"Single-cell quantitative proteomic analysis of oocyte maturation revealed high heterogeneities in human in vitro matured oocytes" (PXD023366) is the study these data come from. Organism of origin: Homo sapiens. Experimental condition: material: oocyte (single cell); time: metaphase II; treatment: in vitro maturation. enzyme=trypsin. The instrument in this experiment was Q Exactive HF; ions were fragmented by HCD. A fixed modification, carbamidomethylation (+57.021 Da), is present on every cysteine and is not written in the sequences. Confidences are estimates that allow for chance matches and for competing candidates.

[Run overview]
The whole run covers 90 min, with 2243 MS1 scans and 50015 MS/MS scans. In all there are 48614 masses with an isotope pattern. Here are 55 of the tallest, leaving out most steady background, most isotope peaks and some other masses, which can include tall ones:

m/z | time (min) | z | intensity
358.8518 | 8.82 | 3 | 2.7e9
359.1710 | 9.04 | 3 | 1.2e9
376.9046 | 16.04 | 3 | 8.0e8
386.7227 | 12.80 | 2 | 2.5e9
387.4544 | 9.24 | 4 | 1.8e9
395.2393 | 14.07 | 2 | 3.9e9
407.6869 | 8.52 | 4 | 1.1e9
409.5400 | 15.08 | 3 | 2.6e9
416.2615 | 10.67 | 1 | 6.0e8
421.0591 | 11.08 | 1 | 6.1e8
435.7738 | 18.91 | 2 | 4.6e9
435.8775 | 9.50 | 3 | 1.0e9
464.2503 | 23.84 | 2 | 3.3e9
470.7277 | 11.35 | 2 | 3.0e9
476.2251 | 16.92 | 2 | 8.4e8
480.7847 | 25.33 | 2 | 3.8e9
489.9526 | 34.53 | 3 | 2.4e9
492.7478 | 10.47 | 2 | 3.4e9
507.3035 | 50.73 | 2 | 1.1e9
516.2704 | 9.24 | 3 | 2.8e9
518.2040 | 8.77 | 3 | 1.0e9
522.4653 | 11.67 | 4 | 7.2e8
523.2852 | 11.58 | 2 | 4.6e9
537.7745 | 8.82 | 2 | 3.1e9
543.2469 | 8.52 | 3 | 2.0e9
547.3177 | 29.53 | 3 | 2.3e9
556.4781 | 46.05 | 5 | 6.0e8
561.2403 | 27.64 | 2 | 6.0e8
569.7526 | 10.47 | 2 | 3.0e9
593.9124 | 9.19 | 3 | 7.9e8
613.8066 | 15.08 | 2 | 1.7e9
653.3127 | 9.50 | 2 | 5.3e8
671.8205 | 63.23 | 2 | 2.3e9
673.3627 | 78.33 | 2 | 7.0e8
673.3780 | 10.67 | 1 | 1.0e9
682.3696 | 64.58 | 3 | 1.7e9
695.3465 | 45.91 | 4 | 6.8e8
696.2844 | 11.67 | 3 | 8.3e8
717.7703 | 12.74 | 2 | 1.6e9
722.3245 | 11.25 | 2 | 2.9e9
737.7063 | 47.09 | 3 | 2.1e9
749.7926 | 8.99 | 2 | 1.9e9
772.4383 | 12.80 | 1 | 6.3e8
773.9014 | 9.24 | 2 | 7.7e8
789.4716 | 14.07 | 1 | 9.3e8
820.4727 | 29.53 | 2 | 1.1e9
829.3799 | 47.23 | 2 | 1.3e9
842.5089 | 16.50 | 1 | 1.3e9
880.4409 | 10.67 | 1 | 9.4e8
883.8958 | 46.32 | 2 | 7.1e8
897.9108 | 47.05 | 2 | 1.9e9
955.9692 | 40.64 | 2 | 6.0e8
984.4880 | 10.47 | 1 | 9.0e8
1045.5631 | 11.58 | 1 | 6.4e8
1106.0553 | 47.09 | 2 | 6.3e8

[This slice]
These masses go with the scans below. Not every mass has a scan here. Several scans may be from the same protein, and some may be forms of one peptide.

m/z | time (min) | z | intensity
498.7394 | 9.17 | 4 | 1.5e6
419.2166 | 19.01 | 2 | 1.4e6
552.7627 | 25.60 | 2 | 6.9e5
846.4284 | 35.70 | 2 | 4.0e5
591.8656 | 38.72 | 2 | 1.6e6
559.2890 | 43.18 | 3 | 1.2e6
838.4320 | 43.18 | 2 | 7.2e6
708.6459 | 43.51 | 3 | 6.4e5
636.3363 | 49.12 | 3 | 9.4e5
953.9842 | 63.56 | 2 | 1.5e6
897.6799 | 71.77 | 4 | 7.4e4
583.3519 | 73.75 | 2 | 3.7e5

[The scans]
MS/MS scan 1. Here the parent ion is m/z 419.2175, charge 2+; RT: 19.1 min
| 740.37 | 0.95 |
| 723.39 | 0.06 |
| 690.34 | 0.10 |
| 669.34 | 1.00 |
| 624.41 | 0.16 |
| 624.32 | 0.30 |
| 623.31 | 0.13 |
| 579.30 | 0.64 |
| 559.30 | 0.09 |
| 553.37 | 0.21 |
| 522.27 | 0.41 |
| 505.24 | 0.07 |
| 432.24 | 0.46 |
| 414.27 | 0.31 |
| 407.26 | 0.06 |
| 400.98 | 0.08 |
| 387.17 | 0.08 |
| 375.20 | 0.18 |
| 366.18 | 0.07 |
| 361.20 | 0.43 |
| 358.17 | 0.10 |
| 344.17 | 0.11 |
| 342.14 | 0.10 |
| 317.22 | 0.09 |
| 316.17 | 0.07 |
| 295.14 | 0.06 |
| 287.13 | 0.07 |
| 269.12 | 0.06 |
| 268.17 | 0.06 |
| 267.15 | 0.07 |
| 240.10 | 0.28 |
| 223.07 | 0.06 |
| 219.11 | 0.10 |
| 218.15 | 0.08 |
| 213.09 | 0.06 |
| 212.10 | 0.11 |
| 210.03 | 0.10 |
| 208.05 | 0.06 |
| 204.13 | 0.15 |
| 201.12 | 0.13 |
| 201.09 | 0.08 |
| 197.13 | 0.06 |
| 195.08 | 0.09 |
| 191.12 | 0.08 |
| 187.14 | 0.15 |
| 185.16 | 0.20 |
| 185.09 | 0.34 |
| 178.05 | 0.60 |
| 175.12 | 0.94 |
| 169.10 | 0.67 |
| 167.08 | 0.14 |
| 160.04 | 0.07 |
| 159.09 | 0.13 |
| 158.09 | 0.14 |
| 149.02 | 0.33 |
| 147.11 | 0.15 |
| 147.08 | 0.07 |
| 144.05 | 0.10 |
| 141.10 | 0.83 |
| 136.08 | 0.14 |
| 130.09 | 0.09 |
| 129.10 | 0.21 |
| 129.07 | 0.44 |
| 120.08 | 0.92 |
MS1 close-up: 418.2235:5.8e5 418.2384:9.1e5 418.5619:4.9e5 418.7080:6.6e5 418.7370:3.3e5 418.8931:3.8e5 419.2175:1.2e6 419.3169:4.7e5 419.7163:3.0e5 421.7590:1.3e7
Ions assigned: 120.08 imm. F, 141.10 a2, 158.09 y1-NH3, 169.10 b2, 175.12 y1, 191.12 int. AF-CO, 201.09 int. AE, 219.11 int. AF, 267.15 int. FF-CO, 287.13 y2-NH3, 295.14 int. FF, 316.17 b3, 358.17 y3-NH3, 366.18 int. AFF, 375.20 y3, 505.24 y4-NH3, 522.27 y4, 669.34 y5, 740.37 y6
Plausible peptides:
1. PAFFAER (0.98)
Source protein: Annexin A7 (ANXA7, P20073) (or a close relative)

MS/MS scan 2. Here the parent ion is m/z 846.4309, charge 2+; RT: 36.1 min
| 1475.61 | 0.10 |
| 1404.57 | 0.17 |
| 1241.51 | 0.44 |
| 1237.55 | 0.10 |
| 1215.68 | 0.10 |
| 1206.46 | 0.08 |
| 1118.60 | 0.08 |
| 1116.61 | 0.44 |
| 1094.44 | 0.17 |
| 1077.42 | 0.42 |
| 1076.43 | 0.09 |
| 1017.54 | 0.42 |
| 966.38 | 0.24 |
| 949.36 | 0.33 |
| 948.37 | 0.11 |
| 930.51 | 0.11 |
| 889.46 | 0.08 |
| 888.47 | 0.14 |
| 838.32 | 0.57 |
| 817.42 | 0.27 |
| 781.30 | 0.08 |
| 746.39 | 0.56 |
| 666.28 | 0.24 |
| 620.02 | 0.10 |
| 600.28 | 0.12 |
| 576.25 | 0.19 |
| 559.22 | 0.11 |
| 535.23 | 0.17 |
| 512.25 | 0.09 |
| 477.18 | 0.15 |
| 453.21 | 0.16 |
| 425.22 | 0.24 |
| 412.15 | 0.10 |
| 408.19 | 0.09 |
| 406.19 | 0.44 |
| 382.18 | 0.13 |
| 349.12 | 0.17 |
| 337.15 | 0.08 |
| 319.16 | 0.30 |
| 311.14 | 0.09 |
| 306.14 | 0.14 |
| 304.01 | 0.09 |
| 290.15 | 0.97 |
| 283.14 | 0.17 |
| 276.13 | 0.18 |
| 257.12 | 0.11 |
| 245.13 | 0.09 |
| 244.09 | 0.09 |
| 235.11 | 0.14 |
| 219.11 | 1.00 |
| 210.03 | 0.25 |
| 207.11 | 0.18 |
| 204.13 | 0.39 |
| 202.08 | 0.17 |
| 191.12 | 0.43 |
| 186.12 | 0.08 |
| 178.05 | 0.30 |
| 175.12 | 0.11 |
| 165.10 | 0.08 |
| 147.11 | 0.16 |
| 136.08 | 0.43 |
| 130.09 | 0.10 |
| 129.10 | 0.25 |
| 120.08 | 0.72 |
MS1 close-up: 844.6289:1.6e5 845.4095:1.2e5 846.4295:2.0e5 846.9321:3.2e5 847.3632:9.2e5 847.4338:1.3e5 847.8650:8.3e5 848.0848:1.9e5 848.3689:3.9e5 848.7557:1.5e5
Ions assigned: 129.10 y1-H2O, 130.09 y1-NH3, 147.11 y1, 202.08 b3, 349.12 b4, 477.18 b5, 512.25 b6-CH4SO, 559.22 b6-NH3, 576.25 b6, 600.28 int. PTCLQ, 746.39 y6, 817.42 y7, 930.51 y8, 1017.54 y9, 1116.61 y10, 1215.68 y11
Plausible peptides:
1. SGGM[Oxidation]QVVSLAPTCLQK (0.99)
Source protein: Astacin-like metalloendopeptidase (ASTL, Q6HA08)

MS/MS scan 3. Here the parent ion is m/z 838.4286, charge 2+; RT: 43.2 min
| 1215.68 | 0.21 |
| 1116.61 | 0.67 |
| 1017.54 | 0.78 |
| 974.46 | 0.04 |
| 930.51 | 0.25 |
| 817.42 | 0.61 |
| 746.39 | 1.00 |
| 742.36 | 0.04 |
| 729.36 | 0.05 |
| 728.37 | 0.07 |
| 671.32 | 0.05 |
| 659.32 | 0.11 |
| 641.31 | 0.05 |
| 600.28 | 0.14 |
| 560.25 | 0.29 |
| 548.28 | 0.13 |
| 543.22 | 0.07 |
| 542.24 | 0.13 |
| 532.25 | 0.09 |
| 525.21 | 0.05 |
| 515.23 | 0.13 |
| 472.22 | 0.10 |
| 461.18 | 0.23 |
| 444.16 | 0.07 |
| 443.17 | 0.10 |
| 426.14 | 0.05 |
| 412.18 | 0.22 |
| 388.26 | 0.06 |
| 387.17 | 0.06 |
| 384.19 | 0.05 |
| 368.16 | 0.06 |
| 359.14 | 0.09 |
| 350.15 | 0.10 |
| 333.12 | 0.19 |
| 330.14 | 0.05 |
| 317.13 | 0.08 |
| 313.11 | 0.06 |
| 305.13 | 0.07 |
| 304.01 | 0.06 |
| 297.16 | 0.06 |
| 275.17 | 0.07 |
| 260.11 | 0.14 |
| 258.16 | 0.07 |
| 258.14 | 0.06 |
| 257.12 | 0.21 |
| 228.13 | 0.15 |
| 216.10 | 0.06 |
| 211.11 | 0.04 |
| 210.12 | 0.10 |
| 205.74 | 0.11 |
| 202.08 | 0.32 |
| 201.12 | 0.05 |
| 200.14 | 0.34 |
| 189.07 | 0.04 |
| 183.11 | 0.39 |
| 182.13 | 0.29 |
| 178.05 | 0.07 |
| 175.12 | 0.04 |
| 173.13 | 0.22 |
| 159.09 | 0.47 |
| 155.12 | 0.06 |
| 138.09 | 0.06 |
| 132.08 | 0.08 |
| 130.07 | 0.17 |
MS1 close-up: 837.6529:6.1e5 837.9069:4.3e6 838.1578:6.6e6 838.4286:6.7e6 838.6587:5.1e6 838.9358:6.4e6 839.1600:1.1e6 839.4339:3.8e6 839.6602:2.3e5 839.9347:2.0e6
Against scan 2, this peptide measures about 16.00 Da lighter. Recurring here: scan 2's b3, y6, y7, y8, y9, y10 and y11. Moved by the same mass: that scan's b4 to 333.12, b5 to 461.18, b6 to 560.25.
Ions assigned: 173.13 int. SL-CO, 183.11 int. SL-H2O, 189.07 int. GM, 200.14 int. QV-CO, 201.12 int. SL, 202.08 b3, 228.13 int. QV, 258.14 y2-NH3, 260.11 int. MQ, 275.17 y2, 305.13 a4, 317.13 int. GMQ, 333.12 b4, 359.14 int. PTC, 388.26 y3, 443.17 b5-H2O, 444.16 b5-NH3, 461.18 b5, 472.22 int. PTCL, 532.25 a6, 542.24 b6-H2O, 543.22 b6-NH3, 548.28 y4, 560.25 b6, 600.28 int. PTCLQ, 641.31 b7-H2O, 659.32 b7, 728.37 y6-H2O, 729.36 y6-NH3, 746.39 y6, 817.42 y7, 930.51 y8, 1017.54 y9, 1116.61 y10, 1215.68 y11
Plausible peptides:
1. SGGMQVVSLAPTCLQK (0.99)
Source protein: Astacin-like metalloendopeptidase (ASTL, Q6HA08)

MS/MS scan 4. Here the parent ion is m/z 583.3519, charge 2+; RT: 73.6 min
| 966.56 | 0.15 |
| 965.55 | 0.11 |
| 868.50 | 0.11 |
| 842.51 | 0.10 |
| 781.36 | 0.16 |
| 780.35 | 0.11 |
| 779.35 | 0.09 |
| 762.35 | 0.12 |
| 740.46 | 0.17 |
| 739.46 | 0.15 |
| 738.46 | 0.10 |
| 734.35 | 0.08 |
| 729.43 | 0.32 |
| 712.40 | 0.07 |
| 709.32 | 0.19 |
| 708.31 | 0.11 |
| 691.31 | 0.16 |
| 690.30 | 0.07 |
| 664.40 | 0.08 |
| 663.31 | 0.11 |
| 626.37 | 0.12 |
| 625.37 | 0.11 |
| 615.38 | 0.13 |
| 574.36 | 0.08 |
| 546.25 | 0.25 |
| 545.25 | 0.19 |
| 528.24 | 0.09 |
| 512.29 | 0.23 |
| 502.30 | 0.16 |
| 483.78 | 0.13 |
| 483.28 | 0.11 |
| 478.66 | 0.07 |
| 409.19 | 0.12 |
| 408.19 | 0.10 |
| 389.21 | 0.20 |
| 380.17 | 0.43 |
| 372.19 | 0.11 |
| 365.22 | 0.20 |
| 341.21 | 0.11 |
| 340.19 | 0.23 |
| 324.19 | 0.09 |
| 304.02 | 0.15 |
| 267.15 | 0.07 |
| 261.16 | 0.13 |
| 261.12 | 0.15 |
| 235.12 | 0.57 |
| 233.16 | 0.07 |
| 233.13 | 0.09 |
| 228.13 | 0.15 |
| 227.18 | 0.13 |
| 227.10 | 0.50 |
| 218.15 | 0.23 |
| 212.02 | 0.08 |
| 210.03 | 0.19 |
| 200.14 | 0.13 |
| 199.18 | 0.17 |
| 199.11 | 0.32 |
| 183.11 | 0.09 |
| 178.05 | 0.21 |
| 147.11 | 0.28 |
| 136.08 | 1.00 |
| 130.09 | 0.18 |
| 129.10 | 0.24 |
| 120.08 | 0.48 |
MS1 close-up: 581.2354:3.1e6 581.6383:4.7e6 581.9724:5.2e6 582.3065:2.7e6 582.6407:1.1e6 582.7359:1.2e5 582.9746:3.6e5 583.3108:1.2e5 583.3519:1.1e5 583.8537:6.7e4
Ions assigned: 129.10 y1-H2O, 130.09 y1-NH3, 147.11 y1, 183.11 a2, 324.19 b3, 365.22 y6++, 372.19 y3-NH3, 389.21 y3, 502.30 y4, 615.38 y5, 664.40 b6, 712.40 y6-NH3, 729.43 y6, 842.51 y7
Plausible peptides:
1. [Gln->pyro-Glu]-QVIINLINQK (0.99)
Source protein: Phosphatidylinositol-3-phosphatase SAC1 (SACM1L, Q9NTJ5)

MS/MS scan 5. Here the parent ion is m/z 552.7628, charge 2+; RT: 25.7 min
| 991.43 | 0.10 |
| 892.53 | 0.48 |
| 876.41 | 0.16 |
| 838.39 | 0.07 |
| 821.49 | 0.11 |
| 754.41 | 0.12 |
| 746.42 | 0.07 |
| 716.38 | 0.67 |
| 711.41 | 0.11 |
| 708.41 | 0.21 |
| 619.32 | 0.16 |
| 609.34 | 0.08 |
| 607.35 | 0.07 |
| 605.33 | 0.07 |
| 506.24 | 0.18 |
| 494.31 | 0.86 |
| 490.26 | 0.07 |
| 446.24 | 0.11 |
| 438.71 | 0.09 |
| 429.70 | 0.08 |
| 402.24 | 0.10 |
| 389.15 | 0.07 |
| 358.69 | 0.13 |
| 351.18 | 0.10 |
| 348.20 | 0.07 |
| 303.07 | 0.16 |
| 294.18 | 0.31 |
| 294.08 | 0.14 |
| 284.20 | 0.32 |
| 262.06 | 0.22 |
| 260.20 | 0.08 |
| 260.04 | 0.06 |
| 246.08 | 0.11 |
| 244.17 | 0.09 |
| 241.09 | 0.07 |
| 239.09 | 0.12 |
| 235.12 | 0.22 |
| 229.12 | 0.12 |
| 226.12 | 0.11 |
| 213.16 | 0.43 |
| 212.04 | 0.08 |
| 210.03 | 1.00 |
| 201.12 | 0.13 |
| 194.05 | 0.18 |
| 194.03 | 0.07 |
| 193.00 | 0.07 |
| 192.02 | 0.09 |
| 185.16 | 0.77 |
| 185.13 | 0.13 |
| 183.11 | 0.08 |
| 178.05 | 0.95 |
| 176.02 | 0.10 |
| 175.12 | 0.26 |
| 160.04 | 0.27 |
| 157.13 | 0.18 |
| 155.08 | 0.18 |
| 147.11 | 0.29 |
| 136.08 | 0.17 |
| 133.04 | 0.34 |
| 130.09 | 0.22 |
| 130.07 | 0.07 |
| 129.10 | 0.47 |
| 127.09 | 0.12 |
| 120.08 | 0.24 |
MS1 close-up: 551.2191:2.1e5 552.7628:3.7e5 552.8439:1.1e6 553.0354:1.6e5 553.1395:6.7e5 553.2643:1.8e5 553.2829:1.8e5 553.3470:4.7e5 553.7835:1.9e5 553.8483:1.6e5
Ions assigned: 133.04 imm. C(cam), 175.12 y1, 201.12 a2, 229.12 b2, 358.69 y6++, 389.15 b3, 429.70 y7-H2O++, 438.71 y7++, 506.24 y4, 619.32 y5, 716.38 y6, 876.41 y7, 991.43 y8
Plausible peptides:
1. LDCPLAMER (0.99)
Source protein: Vacuolar protein sorting-associated protein 28 homolog (VPS28, Q9UK41)
Probable co-eluting peptide: LVAIVDPHIK [z=2] - 147.11 y1, 213.16 b2, 260.20 y2, 284.20 b3, 494.31 y4, 609.34 y5, 708.41 y6, 821.49 y7, 892.53 y8

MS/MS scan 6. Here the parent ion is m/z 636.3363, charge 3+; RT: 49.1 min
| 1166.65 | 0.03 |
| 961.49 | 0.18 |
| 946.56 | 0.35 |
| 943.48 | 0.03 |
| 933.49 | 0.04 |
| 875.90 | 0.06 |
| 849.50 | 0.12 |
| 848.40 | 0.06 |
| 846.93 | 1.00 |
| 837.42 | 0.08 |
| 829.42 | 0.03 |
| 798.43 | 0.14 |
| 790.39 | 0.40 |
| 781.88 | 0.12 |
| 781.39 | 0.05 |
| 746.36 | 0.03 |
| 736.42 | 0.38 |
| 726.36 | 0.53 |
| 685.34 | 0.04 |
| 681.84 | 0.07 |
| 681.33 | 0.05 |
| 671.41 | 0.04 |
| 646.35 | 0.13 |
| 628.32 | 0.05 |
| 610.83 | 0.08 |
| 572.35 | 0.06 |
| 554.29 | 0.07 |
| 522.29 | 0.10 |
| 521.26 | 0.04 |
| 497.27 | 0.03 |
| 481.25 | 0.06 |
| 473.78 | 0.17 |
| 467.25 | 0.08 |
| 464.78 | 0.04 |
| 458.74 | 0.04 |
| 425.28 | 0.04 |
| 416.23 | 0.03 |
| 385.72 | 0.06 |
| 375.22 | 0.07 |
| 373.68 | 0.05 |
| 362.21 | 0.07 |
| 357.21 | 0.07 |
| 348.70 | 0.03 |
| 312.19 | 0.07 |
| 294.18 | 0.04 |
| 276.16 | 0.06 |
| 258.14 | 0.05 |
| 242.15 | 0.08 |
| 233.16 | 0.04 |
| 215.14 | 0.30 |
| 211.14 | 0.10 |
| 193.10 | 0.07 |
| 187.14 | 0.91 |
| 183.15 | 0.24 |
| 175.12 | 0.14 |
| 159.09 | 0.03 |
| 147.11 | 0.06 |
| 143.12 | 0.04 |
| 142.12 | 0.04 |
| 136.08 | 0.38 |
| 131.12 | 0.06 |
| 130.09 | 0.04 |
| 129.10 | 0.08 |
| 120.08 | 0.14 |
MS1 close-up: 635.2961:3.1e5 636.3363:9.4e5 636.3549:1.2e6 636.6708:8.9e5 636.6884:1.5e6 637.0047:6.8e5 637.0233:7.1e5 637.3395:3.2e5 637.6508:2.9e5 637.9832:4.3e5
Ions assigned: 120.08 imm. F, 175.12 y1, 187.14 a2, 215.14 b2, 242.15 int. LQ, 497.27 y8++, 554.29 y9++, 610.83 y10++, 646.35 y11++, 726.36 y12++, 781.39 y13-H2O++, 781.88 y13-NH3++, 790.39 y13++, 837.42 y7, 846.93 y14++
Plausible peptides:
1. TILQCALNRPAFFAER (0.99)
Source protein: Annexin A7 (ANXA7, P20073)
Probable co-eluting peptide: KHSQFIGYPITLFVEK [z=3] - 147.11 y1, 276.16 y2, 375.22 y3, 481.25 b4, 522.29 y4, 628.32 b5, 736.42 y6, 798.43 b7, 849.50 y7, 946.56 y8, 961.49 b8, 1166.65 y10

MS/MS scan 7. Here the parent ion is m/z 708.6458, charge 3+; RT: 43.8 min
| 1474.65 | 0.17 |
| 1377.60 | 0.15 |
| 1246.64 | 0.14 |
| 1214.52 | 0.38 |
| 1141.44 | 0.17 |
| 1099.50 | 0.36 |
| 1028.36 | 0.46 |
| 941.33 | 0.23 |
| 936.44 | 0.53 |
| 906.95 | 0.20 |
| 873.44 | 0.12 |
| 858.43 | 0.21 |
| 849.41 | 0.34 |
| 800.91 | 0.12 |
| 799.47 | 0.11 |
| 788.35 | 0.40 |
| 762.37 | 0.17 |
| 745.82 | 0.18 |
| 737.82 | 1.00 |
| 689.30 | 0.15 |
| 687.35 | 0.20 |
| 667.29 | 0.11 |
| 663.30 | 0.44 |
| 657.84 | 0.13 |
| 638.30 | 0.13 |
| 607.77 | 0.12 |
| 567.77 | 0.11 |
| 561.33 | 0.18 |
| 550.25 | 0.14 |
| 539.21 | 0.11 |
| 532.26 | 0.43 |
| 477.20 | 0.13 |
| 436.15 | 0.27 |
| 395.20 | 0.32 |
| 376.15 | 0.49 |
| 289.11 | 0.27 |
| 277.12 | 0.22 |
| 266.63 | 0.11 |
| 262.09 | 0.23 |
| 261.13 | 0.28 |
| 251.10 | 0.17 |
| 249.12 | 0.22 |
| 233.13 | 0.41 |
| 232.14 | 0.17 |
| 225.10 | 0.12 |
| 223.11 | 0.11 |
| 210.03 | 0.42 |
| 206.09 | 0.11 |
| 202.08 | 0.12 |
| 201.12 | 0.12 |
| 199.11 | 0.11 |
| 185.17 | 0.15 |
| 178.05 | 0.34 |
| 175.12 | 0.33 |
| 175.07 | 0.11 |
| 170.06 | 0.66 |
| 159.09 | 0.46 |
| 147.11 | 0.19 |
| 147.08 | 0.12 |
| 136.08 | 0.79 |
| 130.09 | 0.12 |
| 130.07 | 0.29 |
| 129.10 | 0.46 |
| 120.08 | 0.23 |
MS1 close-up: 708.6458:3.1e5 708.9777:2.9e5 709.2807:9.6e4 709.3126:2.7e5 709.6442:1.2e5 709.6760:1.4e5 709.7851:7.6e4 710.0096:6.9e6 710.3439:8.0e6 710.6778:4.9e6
Ions assigned: 136.08 imm. Y, 147.08 a2, 175.07 b2, 175.12 y1, 199.11 int. TP, 202.08 int. SN, 223.11 int. YS-CO, 232.14 y2, 251.10 int. YS, 261.13 int. M[Oxidation]L, 262.09 int. NM[Oxidation], 266.63 y4++, 289.11 b3, 376.15 int. PYD, 395.20 y3, 436.15 b4, 477.20 int. TPYD, 532.26 y4, 539.21 int. PYDY, 550.25 y9++, 607.77 y10++, 663.30 y5, 689.30 y11++, 737.82 y12++, 762.37 y6, 788.35 y13++, 849.41 y7, 936.44 y8, 1099.50 y9, 1214.52 y10, 1377.60 y11, 1474.65 y12
Plausible peptides:
1. SSNM[Oxidation]LTPYDYSSVMHYGR (0.99)
Source protein: Astacin-like metalloendopeptidase (ASTL, Q6HA08)

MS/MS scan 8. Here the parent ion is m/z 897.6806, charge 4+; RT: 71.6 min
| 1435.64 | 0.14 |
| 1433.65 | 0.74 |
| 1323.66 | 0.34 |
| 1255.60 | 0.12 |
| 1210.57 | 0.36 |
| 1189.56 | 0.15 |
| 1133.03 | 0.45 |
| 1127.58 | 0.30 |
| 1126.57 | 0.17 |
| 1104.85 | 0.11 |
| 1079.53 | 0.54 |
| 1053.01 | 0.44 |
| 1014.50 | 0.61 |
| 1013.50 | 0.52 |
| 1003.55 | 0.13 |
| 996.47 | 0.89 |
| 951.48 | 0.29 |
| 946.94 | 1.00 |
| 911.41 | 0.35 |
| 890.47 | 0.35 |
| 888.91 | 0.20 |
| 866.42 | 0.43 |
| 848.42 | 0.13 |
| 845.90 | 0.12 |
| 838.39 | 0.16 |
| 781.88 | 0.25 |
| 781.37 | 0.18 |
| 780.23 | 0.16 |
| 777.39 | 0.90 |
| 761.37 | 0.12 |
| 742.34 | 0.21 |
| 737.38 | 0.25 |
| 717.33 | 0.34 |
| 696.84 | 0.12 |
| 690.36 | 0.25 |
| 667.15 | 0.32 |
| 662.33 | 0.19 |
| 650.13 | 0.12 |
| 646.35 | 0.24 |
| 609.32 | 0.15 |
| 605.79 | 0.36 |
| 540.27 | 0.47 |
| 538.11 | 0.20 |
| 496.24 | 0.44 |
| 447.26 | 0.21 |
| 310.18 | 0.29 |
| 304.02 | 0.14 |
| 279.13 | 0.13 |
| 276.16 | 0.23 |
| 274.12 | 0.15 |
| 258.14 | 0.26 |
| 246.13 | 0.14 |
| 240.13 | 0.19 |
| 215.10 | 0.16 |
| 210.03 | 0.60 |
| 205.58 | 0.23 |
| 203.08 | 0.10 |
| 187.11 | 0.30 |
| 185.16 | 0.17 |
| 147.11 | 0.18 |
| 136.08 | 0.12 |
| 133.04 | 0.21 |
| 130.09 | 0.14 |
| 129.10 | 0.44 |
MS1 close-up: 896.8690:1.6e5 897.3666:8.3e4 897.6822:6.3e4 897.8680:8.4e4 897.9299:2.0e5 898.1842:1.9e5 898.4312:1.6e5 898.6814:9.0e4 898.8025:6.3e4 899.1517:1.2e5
Ions assigned: 129.10 y1-H2O, 130.09 y1-NH3, 133.04 imm. C(cam), 147.11 y1, 187.11 a2, 203.08 int. AM, 215.10 b2, 246.13 int. LC-CO, 258.14 y2-H2O, 274.12 int. LC, 276.16 y2, 540.27 b9++, 605.79 b10++, 646.35 y5, 662.33 b11++, 717.33 y13++, 742.34 b12++, 761.37 y6, 781.37 y14++, 781.88 y14++ isotope, 838.39 b7, 845.90 y15++, 848.42 b14++, 911.41 y16++, 946.94 y17++, 951.48 b8, 996.47 y18++, 1053.01 y19++, 1079.53 b9, 1104.85 b29+++, 1133.03 y20++, 1189.56 y21++, 1210.57 b10, 1323.66 b11, 1433.65 y13
Plausible peptides:
1. DVMQNHLLQMLCLVAMEKPASTNSDDVRDEK (0.99)
Source protein: Glucose-6-phosphate 1-dehydrogenase (G6PD, P11413)

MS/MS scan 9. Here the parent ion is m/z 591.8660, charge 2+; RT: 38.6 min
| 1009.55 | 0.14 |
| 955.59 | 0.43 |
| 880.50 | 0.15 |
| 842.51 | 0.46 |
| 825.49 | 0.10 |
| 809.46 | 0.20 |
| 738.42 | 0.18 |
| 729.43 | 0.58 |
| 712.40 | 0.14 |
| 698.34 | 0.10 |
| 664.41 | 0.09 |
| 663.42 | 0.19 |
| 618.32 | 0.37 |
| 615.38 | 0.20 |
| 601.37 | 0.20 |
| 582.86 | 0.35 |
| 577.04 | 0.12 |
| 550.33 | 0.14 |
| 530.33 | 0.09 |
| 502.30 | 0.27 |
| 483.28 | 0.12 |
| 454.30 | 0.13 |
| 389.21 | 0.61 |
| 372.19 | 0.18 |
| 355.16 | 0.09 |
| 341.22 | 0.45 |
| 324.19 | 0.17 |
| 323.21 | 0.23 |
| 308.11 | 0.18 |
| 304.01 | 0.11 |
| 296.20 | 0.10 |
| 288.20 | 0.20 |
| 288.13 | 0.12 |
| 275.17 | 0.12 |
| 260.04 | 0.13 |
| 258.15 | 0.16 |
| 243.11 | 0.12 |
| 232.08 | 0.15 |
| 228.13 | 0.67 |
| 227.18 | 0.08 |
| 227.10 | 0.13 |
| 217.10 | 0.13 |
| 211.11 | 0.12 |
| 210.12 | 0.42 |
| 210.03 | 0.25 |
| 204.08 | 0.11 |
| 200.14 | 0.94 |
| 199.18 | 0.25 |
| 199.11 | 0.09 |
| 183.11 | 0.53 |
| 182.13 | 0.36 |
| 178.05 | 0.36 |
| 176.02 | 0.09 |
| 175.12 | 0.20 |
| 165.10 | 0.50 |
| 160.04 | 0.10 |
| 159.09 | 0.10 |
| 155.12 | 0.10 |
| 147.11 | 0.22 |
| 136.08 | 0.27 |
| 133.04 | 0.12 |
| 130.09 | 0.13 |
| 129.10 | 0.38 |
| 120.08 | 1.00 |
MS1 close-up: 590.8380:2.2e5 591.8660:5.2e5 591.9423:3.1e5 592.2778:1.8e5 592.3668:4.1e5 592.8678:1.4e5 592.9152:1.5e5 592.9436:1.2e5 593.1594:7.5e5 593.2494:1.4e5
Against scan 4, this peptide measures about 17.03 Da heavier. Shared peaks include that scan's y1, y3, y4, y5, y6 and y7. Moved by the same mass: scan 4's b3 to 341.22.
Ions assigned: 129.10 y1-H2O, 130.09 y1-NH3, 147.11 y1, 199.18 int. II-CO, 200.14 a2, 210.12 b2-H2O, 211.11 b2-NH3, 227.18 int. II, 228.13 b2, 243.11 int. NQ, 258.15 y2-NH3, 275.17 y2, 323.21 b3-H2O, 324.19 b3-NH3, 341.22 b3, 372.19 y3-NH3, 389.21 y3, 454.30 b4, 502.30 y4, 550.33 b5-H2O, 582.86 precursor-H2O++, 615.38 y5, 663.42 b6-H2O, 712.40 y6-NH3, 729.43 y6, 825.49 y7-NH3, 842.51 y7, 955.59 y8
Plausible peptides:
1. QVIINLINQK (0.99)
Source protein: Phosphatidylinositol-3-phosphatase SAC1 (SACM1L, Q9NTJ5)

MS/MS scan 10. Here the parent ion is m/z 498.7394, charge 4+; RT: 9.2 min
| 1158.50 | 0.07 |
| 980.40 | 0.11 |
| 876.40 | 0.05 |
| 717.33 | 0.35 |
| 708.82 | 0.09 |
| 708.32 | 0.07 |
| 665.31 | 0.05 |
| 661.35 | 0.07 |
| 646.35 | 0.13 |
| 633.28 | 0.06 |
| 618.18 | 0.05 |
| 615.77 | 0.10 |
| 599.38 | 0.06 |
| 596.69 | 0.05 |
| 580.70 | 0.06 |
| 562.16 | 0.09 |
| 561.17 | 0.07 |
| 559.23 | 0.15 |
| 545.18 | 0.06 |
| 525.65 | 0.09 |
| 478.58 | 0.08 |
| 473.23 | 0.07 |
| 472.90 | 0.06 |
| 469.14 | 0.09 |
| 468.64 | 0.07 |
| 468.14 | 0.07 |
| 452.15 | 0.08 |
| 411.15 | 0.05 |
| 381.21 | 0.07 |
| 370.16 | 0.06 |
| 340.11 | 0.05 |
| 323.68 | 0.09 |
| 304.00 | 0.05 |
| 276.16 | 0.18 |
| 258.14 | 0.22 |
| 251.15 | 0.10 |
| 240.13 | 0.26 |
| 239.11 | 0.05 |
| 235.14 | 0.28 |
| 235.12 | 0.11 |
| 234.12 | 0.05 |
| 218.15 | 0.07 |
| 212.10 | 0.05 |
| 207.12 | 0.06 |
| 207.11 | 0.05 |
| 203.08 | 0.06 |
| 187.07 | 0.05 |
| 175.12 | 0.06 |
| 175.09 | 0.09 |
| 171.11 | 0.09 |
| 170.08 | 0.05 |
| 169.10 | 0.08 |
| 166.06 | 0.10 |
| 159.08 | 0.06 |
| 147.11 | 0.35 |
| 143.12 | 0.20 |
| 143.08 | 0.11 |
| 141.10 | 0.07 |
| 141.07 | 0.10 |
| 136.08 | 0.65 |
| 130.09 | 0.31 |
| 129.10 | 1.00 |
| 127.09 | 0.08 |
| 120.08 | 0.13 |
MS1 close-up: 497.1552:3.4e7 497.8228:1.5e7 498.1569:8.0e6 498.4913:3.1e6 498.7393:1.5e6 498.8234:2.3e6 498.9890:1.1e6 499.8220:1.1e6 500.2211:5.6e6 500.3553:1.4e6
Against scan 8, the neutral mass is about 1595.76 Da lighter. Recurring here: that scan's y1, y2, y5 and y13++.
Ions assigned: 129.10 y1-H2O, 130.09 y1-NH3, 143.12 a2, 147.11 y1, 171.11 b2, 258.14 y2-H2O, 276.16 y2, 323.68 y5++, 633.28 y11++, 646.35 y5, 708.32 y13-H2O++, 708.82 y13-NH3++, 717.33 y13++, 876.40 y7
Plausible peptides:
1. VAMEKPASTNSDDVRDEK (0.90)
Source protein: Glucose-6-phosphate 1-dehydrogenase (G6PD, P11413)

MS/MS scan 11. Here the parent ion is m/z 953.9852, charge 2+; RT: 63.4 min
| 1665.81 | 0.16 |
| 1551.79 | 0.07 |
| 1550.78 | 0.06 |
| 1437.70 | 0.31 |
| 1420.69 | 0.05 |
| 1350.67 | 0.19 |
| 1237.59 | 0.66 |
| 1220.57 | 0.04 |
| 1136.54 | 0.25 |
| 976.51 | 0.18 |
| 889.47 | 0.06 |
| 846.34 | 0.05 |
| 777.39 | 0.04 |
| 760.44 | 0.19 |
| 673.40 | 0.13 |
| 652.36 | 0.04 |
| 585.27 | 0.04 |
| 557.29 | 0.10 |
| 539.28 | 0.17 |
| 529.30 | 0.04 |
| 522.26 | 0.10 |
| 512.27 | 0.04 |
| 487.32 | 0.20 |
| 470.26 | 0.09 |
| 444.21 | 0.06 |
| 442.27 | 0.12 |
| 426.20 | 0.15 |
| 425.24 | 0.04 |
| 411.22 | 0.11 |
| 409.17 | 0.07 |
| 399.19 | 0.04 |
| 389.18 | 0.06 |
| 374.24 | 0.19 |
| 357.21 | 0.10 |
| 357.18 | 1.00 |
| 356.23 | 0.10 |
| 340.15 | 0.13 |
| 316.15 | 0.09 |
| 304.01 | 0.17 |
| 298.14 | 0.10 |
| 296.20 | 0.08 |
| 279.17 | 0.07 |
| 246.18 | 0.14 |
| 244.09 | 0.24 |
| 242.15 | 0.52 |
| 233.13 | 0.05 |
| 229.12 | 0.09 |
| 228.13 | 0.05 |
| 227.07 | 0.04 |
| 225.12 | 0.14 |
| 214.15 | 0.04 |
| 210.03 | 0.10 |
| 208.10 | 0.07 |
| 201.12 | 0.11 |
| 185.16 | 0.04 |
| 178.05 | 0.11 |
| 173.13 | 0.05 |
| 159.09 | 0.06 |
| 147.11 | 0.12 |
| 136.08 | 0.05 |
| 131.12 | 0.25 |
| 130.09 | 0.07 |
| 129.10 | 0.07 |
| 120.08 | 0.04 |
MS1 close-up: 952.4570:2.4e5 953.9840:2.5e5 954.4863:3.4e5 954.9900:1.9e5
Ions assigned: 129.10 y1-H2O, 130.09 y1-NH3, 147.11 y1, 159.09 imm. W, 173.13 int. LS-CO, 201.12 int. LS, 214.15 a2, 225.12 b2-NH3, 228.13 int. QV, 229.12 int. DL, 242.15 b2, 244.09 int. QD, 246.18 y2, 298.14 int. DLS-H2O, 316.15 int. DLS, 340.15 b3-NH3, 356.23 y3-H2O, 357.18 b3, 357.21 y3-NH3, 374.24 y3, 442.27 a4, 444.21 int. QDLS, 470.26 b4, 487.32 y4, 529.30 a5, 539.28 b5-H2O, 557.29 b5, 652.36 b6-H2O, 673.40 y5, 760.44 y6, 889.47 y7, 976.51 y8, 1136.54 y9, 1220.57 y10-NH3, 1237.59 y10, 1350.67 y11, 1420.69 y12-NH3, 1437.70 y12, 1550.78 y13, 1551.79 y13 isotope, 1665.81 y14
Plausible peptides:
1. LQDLSITCSESWLQVK (0.99)
Source protein: Oocyte-secreted protein 4A (OOSP4A, A0A2R8YFL7)

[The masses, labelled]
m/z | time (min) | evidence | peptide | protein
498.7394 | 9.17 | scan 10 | VAMEKPASTNSDDVRDEK | G6PD
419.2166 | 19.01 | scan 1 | PAFFAER | ANXA7 (or a close relative)
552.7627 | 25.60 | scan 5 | LDCPLAMER | VPS28
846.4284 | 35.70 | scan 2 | SGGM[Oxidation]QVVSLAPTCLQK | ASTL
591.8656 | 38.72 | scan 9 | QVIINLINQK | SACM1L
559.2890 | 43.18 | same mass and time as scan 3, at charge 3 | SGGMQVVSLAPTCLQK | ASTL
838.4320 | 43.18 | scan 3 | SGGMQVVSLAPTCLQK | ASTL
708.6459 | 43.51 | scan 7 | SSNM[Oxidation]LTPYDYSSVMHYGR | ASTL
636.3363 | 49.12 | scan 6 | TILQCALNRPAFFAER | ANXA7
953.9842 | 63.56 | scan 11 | LQDLSITCSESWLQVK | OOSP4A
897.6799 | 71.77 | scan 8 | DVMQNHLLQMLCLVAMEKPASTNSDDVRDEK | G6PD
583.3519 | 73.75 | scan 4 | [Gln->pyro-Glu]-QVIINLINQK | SACM1L

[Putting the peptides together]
- Scans 1 and 6: 2 peptides of Annexin A7 (ANXA7, P20073). These scans cover residues 409-424 of its 488 residues. 1 of the peptides could also come from a close relative.
- Scans 2, 3 and 7: 2 peptides of Astacin-like metalloendopeptidase (ASTL, Q6HA08). These scans cover residues 160-175 and 223-240 of its 431 residues.
- Scans 8 and 10: 2 peptides of Glucose-6-phosphate 1-dehydrogenase (G6PD, P11413). These scans cover residues 258-288 of its 515 residues.